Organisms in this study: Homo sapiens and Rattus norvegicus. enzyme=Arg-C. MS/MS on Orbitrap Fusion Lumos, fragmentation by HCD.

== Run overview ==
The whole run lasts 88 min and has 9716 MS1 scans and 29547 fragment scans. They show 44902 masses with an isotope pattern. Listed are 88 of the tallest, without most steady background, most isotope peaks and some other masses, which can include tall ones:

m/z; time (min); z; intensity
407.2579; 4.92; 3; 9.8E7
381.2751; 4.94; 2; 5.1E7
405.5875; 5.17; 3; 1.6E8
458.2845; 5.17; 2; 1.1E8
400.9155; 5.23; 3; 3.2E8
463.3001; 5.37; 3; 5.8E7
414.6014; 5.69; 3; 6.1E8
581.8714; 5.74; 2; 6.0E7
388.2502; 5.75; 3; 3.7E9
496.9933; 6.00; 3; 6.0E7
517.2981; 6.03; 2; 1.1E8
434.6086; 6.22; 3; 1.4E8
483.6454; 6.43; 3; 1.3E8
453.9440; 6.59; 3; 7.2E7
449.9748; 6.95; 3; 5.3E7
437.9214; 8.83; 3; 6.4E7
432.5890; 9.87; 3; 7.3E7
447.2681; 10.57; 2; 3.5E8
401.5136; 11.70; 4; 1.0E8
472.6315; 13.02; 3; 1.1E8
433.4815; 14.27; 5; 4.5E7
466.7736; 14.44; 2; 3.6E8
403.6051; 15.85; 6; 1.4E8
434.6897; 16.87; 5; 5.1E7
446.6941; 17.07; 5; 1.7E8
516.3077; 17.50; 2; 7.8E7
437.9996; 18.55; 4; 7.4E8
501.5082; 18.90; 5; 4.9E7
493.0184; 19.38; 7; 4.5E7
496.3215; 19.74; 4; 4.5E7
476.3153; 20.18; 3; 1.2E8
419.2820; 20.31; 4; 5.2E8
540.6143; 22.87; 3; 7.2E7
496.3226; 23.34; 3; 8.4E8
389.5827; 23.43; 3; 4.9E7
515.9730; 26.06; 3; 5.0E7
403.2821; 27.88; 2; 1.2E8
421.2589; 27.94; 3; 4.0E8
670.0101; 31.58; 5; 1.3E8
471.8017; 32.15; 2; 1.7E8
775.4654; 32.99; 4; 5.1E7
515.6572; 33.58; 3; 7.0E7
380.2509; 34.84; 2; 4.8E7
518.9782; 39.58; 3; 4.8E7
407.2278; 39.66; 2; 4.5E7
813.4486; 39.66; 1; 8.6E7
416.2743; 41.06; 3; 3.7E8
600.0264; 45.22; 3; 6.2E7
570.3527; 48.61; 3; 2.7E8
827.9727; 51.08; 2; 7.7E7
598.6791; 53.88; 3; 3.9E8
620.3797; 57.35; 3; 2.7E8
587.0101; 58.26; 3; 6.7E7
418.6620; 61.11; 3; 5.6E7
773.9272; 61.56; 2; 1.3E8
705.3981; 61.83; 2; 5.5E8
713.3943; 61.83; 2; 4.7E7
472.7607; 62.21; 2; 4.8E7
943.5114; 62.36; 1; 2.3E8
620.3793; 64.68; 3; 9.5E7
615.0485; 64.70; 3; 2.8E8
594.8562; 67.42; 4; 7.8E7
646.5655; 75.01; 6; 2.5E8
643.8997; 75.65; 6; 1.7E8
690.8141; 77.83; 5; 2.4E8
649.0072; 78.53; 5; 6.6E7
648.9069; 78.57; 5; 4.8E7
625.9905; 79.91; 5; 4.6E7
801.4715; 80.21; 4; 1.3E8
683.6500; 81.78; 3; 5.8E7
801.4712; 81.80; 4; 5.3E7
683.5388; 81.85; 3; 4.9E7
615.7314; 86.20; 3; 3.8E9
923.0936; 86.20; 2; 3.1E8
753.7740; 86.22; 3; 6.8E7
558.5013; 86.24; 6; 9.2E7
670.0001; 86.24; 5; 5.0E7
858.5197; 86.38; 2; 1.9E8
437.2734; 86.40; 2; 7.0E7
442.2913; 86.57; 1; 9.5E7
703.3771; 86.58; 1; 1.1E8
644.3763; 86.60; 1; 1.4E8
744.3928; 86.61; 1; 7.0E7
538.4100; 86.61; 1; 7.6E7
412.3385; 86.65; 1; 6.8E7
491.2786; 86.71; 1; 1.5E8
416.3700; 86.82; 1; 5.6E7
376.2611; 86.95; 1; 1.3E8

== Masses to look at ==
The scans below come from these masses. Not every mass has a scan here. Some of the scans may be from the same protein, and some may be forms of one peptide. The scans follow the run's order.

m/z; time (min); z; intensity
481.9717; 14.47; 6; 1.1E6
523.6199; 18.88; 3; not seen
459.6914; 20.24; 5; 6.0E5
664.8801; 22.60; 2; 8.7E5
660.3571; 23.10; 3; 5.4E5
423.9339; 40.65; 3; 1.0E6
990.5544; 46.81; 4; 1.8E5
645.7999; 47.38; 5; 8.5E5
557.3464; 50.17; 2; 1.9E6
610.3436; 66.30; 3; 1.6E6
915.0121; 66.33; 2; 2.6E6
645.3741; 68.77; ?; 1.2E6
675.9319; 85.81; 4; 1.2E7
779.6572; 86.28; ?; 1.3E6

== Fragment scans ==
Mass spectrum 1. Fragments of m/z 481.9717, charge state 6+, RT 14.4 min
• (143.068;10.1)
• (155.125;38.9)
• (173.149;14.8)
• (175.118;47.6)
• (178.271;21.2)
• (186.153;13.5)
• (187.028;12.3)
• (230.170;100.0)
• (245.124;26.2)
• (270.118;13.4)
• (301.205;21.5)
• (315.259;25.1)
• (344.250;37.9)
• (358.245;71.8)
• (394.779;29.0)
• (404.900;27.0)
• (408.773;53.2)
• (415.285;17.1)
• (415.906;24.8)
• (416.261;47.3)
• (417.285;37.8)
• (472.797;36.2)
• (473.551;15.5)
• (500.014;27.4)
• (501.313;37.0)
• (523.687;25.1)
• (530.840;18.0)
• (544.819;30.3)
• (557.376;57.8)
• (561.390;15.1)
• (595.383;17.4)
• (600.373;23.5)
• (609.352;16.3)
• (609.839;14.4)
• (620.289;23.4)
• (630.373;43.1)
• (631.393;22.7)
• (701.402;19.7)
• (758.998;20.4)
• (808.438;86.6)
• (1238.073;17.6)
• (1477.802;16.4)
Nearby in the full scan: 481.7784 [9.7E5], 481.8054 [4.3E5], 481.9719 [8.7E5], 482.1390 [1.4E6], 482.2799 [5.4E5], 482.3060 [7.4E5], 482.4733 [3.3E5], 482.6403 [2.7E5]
What it could be:
1) [+229.1629]-AGK[+229.1629]TQGSETAGPPK[+229.1629]K[+229.1629]K[+229.1629]R [99%]
From: Surfeit locus protein 6 (SURF6, O75683, Homo sapiens)
What each peak is:
- 175.118: y1
- 230.170: cleaved tag
- 301.205: b1
- 358.245: b3(2+)
- 408.773: b4(2+)
- 472.797: b5(2+)
- 500.014: y7(3+)
- 501.313: b6(2+)
- 523.687: y8(3+)
- 544.819: b7(2+)
- 557.376: y9(3+)
- 609.352: b8(2+)

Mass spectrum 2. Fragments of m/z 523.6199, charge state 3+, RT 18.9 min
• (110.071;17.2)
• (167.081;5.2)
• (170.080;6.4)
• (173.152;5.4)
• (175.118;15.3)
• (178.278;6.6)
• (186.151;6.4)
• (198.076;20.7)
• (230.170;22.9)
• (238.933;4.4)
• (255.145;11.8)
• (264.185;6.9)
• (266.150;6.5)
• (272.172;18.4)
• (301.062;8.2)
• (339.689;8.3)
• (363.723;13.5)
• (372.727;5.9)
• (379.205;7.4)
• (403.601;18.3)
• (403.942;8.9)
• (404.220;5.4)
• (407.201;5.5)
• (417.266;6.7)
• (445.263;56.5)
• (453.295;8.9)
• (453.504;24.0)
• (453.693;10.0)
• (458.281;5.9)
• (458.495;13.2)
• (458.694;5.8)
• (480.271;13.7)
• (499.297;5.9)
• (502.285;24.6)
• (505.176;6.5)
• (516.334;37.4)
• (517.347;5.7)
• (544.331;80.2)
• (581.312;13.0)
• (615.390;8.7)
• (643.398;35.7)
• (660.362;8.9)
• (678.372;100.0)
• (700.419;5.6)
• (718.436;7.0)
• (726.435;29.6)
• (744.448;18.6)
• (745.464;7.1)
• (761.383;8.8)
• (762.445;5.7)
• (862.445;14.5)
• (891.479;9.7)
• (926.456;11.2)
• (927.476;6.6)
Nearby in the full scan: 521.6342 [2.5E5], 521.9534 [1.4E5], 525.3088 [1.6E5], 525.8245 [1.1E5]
What it could be:
1) [+229.1629]-TNVVTM[+15.9949]PTAHPR [99%]
From: Treacle protein (TCOF1, Q13428, Homo sapiens)
What each peak is:
- 110.071: imm H
- 175.118: y1
- 230.170: cleaved tag
- 255.145: y2-NH3
- 272.172: y2
- 339.689: y6(2+)
- 417.266: a2
- 445.263: b2
- 480.271: y4
- 502.285: prec-CH4SO(3+)
- 516.334: a3
- 544.331: b3
- 581.312: y5
- 643.398: b4
- 660.362: y6-H2O
- 678.372: y6
- 726.435: b5-H2O
- 744.448: b5
- 891.479: b6
- 926.456: y8

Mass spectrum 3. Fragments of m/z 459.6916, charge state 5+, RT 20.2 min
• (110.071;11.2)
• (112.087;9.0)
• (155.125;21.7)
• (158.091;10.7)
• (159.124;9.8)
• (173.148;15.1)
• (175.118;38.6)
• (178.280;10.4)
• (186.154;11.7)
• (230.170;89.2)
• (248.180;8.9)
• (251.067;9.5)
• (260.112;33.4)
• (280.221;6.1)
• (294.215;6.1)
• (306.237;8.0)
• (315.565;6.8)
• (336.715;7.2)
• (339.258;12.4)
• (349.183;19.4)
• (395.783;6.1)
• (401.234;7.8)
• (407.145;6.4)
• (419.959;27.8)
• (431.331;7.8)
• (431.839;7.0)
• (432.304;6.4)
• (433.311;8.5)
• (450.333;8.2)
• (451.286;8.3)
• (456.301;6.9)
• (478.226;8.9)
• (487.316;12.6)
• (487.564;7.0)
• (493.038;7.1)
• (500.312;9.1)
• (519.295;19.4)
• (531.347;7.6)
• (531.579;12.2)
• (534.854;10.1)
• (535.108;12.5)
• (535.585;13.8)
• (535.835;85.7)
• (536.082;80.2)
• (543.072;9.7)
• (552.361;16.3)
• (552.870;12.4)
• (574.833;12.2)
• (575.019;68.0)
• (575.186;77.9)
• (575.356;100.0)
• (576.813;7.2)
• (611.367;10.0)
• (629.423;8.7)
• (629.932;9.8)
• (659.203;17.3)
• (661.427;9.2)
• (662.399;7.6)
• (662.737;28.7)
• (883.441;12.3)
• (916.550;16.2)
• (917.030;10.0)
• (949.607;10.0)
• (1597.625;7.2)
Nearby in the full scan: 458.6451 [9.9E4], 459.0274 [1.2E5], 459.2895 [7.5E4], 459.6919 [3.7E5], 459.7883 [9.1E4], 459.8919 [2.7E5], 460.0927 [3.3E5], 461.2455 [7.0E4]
What it could be:
1) [+229.1629]-K[+229.1629]K[+229.1629]VVDTTK[+229.1629]ESSR [90%]
From: Treacle protein (TCOF1, Q13428, Homo sapiens)
What each peak is:
- 112.087: imm R-NH3
- 158.091: y1-NH3
- 175.118: y1
- 230.170: cleaved tag
- 294.215: b1(2+)
- 315.565: b2(3+)
- 349.183: y3
- 419.959: b5(3+)
- 478.226: y4
- 487.316: b7(3+)
- 519.295: y7(2+)
- 576.813: y8(2+)
- 629.423: b5(2+)

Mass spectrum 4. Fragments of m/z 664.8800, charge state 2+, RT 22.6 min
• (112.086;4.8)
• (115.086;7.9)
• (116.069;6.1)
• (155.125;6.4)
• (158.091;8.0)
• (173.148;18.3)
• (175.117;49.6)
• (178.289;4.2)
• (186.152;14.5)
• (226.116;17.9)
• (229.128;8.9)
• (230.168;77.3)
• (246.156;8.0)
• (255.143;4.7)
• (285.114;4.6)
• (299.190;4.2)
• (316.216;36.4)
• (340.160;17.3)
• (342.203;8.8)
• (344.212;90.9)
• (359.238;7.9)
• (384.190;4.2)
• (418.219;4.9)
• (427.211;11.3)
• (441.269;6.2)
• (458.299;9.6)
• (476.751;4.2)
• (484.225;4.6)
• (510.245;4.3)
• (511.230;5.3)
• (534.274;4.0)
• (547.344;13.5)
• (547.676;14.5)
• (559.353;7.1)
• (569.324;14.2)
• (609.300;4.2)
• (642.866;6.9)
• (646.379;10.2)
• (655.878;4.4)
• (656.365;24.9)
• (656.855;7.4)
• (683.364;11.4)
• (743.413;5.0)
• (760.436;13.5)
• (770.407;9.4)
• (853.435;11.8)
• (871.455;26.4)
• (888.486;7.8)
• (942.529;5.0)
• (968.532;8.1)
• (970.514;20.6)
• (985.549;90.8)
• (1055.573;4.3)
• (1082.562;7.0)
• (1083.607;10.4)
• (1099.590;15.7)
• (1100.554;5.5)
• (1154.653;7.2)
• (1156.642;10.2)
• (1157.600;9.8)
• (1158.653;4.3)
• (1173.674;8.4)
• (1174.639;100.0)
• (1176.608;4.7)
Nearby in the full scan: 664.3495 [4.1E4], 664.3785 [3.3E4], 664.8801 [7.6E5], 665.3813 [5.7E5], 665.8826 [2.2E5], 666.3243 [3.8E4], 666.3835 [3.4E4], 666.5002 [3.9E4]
What it could be:
1) [+229.1629]-NPQNSTVLAR [99%]
From: Treacle protein (TCOF1, Q13428, Homo sapiens)
What each peak is:
- 112.086: imm R-NH3
- 158.091: y1-NH3
- 175.117: y1
- 229.128: y2-NH3
- 230.168: cleaved tag
- 246.156: y2
- 316.216: a1
- 340.160: internal PQN
- 344.212: b1
- 359.238: y3
- 441.269: b2
- 559.353: y5
- 569.324: b3
- 646.379: y6
- 655.878: prec-H2O(2+)
- 656.365: prec-NH3(2+)
- 683.364: b4
- 743.413: y7-NH3
- 760.436: y7
- 770.407: b5
- 853.435: b6-H2O
- 871.455: b6
- 888.486: y8
- 968.532: y9-NH3
- 970.514: b7
- 985.549: y9
- 1083.607: b8
- 1154.653: b9

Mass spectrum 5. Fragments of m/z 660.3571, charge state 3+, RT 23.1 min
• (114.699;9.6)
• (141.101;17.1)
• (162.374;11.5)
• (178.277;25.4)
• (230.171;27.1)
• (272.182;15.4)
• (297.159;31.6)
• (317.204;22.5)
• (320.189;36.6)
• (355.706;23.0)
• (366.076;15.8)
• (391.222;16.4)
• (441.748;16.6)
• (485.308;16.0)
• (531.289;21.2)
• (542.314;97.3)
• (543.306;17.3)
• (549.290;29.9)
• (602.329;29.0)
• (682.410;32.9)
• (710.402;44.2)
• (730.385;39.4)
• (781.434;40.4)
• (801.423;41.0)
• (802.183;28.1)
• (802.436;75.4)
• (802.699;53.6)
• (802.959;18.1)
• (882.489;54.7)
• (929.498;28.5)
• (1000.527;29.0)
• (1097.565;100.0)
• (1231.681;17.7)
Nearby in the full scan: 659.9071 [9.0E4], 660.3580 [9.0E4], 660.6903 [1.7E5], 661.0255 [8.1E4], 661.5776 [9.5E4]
What it could be:
1) [+229.1629]-SPAGPAATPAQAQAASTPR [99%]
From: Treacle protein (TCOF1, Q13428, Homo sapiens)
What each peak is:
- 230.171: cleaved tag
- 297.159: internal PAQ
- 317.204: b1
- 531.289: y5
- 542.314: b4
- 549.290: y11(2+)
- 602.329: y6
- 682.410: a6
- 710.402: b6
- 730.385: y7
- 781.434: b7
- 801.423: y8
- 882.489: b8
- 929.498: y9
- 1000.527: y10
- 1097.565: y11
- 1231.681: b12-H2O

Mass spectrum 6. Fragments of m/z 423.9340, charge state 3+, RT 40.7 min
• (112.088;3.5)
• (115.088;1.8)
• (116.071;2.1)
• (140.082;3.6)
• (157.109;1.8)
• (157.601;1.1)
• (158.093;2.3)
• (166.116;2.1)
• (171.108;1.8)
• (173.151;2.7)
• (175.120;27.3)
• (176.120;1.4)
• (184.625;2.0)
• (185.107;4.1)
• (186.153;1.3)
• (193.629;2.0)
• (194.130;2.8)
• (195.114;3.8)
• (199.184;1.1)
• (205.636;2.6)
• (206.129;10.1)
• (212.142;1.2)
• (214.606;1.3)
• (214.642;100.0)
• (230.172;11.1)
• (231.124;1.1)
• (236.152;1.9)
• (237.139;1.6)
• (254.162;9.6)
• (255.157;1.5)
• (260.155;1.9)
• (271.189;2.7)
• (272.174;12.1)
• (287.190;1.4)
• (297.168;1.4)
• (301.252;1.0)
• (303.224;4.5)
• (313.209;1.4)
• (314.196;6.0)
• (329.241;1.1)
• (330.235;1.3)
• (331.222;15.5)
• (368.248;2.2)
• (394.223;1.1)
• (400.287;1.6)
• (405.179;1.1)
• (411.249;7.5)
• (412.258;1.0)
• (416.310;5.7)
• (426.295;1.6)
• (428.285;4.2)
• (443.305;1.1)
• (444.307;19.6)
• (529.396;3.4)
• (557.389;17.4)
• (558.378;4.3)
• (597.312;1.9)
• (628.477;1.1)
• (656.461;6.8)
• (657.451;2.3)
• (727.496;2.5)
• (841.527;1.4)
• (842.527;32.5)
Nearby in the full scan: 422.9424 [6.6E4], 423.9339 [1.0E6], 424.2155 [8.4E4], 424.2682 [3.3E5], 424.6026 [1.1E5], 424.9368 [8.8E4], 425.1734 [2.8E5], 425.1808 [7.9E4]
What it could be:
1) [+229.1629]-TLLVADPRR [99%]
From: Small ribosomal subunit protein uS9 (RPS16, P62249, Homo sapiens)
What each peak is:
- 112.088: imm R-NH3
- 157.109: y1-H2O
- 157.601: y2-NH3(2+)
- 158.093: y1-NH3
- 166.116: y2(2+)
- 175.120: y1
- 206.129: y3-NH3(2+)
- 214.642: y3(2+)
- 230.172: cleaved tag
- 254.162: internal PR
- 303.224: a1
- 314.196: y2-NH3
- 331.222: b1
- 411.249: y3-NH3
- 416.310: a2
- 426.295: b2-H2O
- 444.307: b2
- 529.396: a3
- 557.389: b3
- 597.312: y5-NH3
- 656.461: b4
- 727.496: b5
- 842.527: b6

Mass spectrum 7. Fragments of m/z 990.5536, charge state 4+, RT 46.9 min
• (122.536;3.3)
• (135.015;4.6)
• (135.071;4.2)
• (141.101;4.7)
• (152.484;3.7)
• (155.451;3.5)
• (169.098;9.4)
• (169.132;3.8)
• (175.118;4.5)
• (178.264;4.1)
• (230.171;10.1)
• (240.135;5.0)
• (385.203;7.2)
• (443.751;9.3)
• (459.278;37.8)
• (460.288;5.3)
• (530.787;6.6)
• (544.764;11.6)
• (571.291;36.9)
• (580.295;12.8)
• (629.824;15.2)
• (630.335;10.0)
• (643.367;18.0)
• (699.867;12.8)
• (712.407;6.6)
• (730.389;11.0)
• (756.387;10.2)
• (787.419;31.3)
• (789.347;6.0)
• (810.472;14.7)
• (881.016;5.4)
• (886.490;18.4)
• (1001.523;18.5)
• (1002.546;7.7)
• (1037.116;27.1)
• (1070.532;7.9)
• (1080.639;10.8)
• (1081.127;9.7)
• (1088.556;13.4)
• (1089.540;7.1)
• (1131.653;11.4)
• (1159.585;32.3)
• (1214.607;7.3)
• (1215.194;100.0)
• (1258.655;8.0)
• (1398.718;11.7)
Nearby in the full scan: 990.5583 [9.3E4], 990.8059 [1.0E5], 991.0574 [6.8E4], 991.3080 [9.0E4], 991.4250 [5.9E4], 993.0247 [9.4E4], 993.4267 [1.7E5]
What it could be:
1) [+229.1629]-TQPSSGVDSAVGTLPATSPQSTSVQAK[+229.1629]GTNK[+229.1629]LR isolated at M+1 [90%]
From: Treacle protein (TCOF1, Q13428, Homo sapiens)
What each peak is:
- 141.101: internal PA-CO
- 169.098: internal PA
- 175.118: y1
- 230.171: cleaved tag
- 459.278: b2
- 643.367: b4
- 730.389: b5
- 787.419: b6
- 810.472: y19(3+)
- 886.490: b7
- 1001.523: b8
- 1037.116: y15(2+)
- 1070.532: b9-H2O
- 1080.639: y16(2+)
- 1088.556: b9
- 1159.585: b10
- 1215.194: y19(2+)
- 1258.655: b11
- 1398.718: b13-H2O

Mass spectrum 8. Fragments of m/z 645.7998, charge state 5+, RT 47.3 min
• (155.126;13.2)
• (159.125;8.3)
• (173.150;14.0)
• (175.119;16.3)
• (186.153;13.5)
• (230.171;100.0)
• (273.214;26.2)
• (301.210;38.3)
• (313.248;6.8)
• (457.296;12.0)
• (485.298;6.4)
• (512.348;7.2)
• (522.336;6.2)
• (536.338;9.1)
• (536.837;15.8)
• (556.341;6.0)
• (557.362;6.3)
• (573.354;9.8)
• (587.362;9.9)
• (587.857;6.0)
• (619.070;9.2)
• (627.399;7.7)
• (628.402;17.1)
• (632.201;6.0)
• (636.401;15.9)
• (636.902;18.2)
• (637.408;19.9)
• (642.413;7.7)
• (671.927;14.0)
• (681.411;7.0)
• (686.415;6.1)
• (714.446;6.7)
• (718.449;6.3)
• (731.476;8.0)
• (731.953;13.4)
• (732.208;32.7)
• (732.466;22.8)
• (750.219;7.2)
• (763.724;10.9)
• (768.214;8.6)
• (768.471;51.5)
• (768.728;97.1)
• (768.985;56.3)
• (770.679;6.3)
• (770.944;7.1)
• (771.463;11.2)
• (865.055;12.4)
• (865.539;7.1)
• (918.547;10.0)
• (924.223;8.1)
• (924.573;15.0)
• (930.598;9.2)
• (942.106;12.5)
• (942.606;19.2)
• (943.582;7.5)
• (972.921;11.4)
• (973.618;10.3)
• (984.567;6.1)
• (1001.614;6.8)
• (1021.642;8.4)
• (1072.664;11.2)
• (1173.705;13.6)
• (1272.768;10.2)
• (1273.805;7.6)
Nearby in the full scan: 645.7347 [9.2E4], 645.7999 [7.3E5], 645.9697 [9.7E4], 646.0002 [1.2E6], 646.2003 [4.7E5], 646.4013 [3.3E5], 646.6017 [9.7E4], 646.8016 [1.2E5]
What it could be:
1) [+229.1629]-APSAK[+229.1629]GTISAPGK[+229.1629]VVTAAAQAK[+229.1629]QR [99%]
From: Treacle protein (TCOF1, Q13428, Homo sapiens)
What each peak is:
- 175.119: y1
- 230.171: cleaved tag
- 273.214: a1
- 301.210: b1
- 457.296: b5(2+)
- 485.298: b3
- 536.338: b7(2+)
- 536.837: y8(2+)
- 556.341: b4
- 557.362: internal QAK[+229.1629]
- 587.362: y9(2+)
- 627.399: b9-H2O(2+)
- 628.402: y14(3+)
- 636.401: b9(2+)
- 636.902: b9(2+) M+1
- 637.408: b9(2+) M+2
- 671.927: b10(2+)
- 686.415: y11(2+)
- 714.446: y4-NH3
- 718.449: b16(3+)
- 731.476: y4
- 771.463: y19(3+)
- 865.055: y12(2+)
- 942.106: y14(2+)
- 942.606: y14(2+) M+1
- 984.567: y7-NH3
- 1001.614: y7
- 1072.664: y8
- 1173.705: y9
- 1272.768: y10

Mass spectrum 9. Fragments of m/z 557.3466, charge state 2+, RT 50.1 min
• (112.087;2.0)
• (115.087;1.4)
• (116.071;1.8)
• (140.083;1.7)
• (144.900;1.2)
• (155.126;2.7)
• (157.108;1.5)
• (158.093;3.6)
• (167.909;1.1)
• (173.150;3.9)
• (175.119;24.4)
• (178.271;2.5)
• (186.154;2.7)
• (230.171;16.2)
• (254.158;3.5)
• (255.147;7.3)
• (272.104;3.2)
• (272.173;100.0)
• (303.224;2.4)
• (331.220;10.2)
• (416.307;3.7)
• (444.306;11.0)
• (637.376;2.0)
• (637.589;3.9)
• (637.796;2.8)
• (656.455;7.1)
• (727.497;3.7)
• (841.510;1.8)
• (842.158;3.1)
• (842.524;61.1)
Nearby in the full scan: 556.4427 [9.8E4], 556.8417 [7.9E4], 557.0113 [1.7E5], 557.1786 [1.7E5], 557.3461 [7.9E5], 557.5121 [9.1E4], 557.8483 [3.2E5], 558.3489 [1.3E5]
Relative to scan 6, this peptide measures about 156.10 Da lighter. The peaks in common include scan 6's b1, b2, b4, b5, b6 and y1.
What it could be:
1) [+229.1629]-TLLVADPR [98%]
From: Small ribosomal subunit protein uS9 (RPS16, P62249, Homo sapiens)
What each peak is:
- 112.087: imm R-NH3
- 157.108: y1-H2O
- 158.093: y1-NH3
- 175.119: y1
- 230.171: cleaved tag
- 255.147: y2-NH3
- 272.173: y2
- 303.224: a1
- 331.220: b1
- 416.307: a2
- 444.306: b2
- 656.455: b4
- 727.497: b5
- 842.524: b6

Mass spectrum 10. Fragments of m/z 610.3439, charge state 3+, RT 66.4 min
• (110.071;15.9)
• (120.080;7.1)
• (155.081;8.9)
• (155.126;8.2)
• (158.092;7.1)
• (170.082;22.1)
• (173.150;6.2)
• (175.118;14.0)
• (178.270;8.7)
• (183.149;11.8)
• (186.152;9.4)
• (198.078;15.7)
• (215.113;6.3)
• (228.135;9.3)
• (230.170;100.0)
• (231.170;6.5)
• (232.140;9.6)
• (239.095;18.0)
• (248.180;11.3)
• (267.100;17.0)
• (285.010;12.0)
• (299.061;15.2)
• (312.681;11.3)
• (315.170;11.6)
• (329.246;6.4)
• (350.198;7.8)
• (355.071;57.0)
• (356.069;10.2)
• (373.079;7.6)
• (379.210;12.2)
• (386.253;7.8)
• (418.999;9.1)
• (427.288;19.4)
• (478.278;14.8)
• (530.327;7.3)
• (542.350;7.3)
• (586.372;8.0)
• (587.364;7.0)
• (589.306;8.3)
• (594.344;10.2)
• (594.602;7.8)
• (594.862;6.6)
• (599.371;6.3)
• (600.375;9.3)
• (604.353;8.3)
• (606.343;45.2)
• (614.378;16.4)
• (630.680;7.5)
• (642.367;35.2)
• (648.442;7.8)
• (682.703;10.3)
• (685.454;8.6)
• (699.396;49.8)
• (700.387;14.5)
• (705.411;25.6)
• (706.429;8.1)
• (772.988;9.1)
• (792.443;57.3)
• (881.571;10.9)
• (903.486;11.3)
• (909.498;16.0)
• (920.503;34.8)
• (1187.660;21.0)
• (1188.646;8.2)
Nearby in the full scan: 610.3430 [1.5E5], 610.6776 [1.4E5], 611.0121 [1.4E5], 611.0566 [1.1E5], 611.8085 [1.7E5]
What it could be:
1) [+229.1629]-PSK[+100.0160]GPLQSVQVFGR [90%]
From: Small ribosomal subunit protein uS9 (RPS16, P62249, Homo sapiens)
What each peak is:
- 120.080: imm F
- 155.081: internal GP
- 158.092: y1-NH3
- 175.118: y1
- 215.113: y2-NH3
- 228.135: internal VQ
- 230.170: cleaved tag
- 232.140: y2
- 312.681: b3-H2O(2+)
- 315.170: internal QSV
- 350.198: b4(2+)
- 379.210: y3
- 386.253: a2
- 478.278: y4
- 589.306: y5-NH3
- 606.343: y5
- 614.378: a3
- 642.367: b3
- 699.396: b4
- 705.411: y6
- 792.443: y7
- 903.486: y8-NH3
- 920.503: y8
- 1187.660: y11

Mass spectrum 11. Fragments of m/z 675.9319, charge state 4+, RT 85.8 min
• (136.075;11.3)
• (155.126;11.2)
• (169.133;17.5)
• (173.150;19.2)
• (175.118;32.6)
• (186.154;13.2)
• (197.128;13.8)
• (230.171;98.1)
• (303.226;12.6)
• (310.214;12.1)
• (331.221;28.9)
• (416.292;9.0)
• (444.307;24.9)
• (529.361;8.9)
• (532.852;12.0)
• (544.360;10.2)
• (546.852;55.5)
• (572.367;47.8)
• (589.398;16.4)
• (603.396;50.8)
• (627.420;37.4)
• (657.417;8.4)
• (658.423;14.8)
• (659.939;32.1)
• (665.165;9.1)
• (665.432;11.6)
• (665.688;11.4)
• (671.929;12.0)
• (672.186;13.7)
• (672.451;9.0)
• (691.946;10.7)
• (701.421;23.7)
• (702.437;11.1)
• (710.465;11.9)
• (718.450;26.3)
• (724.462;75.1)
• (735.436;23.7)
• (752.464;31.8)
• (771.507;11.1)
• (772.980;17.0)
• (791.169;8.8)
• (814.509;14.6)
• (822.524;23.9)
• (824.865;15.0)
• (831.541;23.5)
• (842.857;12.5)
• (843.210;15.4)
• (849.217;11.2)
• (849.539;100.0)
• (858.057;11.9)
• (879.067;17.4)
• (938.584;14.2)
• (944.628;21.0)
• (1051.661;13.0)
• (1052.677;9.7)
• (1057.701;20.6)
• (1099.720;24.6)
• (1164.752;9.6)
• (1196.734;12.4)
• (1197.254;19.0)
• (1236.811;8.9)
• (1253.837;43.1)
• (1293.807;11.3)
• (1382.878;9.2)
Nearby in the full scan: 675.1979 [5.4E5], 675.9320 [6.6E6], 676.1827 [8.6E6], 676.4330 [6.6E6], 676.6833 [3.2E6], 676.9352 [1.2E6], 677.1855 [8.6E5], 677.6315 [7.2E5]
What it could be:
1) [+229.1629]-TLQYK[+229.1629]LLEPVLLLGK[+229.1629]ER [99%]
From: Small ribosomal subunit protein uS9 (RPS16, P62249, Homo sapiens)
What each peak is:
- 136.075: imm Y
- 175.118: y1
- 303.226: a1
- 331.221: b1
- 444.307: b2
- 529.361: y7(2+)
- 546.852: b5(2+)
- 572.367: b3
- 603.396: b6(2+)
- 627.420: y9(2+)
- 659.939: b7(2+)
- 691.946: y10(2+)
- 701.421: y4-NH3
- 710.465: y14(3+)
- 718.450: y4
- 724.462: b8(2+)
- 735.436: b4
- 772.980: b9(2+)
- 814.509: y5-NH3
- 822.524: b10(2+)
- 831.541: y5
- 879.067: b11(2+)
- 944.628: y6
- 1057.701: y7
- 1236.811: y9-NH3
- 1253.837: y9
- 1382.878: y10

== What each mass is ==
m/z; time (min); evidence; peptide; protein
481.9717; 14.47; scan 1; [+229.1629]-AGK[+229.1629]TQGSETAGPPK[+229.1629]K[+229.1629]K[+229.1629]R; SURF6
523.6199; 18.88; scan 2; [+229.1629]-TNVVTM[+15.9949]PTAHPR; TCOF1
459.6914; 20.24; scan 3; [+229.1629]-K[+229.1629]K[+229.1629]VVDTTK[+229.1629]ESSR; TCOF1
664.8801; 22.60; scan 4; [+229.1629]-NPQNSTVLAR; TCOF1
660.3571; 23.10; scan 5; [+229.1629]-SPAGPAATPAQAQAASTPR; TCOF1
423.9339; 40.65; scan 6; [+229.1629]-TLLVADPRR; RPS16
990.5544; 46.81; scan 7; [+229.1629]-TQPSSGVDSAVGTLPATSPQSTSVQAK[+229.1629]GTNK[+229.1629]LR isolated at M+1; TCOF1
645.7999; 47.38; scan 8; [+229.1629]-APSAK[+229.1629]GTISAPGK[+229.1629]VVTAAAQAK[+229.1629]QR; TCOF1
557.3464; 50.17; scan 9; [+229.1629]-TLLVADPR; RPS16
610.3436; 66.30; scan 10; [+229.1629]-PSK[+100.0160]GPLQSVQVFGR; RPS16
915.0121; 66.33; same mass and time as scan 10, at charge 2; [+229.1629]-PSK[+100.0160]GPLQSVQVFGR; RPS16
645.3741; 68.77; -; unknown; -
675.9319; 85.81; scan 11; [+229.1629]-TLQYK[+229.1629]LLEPVLLLGK[+229.1629]ER; RPS16
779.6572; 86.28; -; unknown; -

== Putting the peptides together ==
- Scans 2, 3, 4, 5, 7 and 8: 6 peptides of Treacle protein (TCOF1, Q13428, Homo sapiens). These scans cover residues 799-822, 833-842, 967-985, 1019-1030, 1094-1126 and 1328-1339 of its 1488 residues.
- Scans 6, 9, 10 and 11: 4 peptides of Small ribosomal subunit protein uS9 (RPS16, P62249, Homo sapiens). These scans cover residues 2-15, 46-62 and 118-126 of its 146 residues.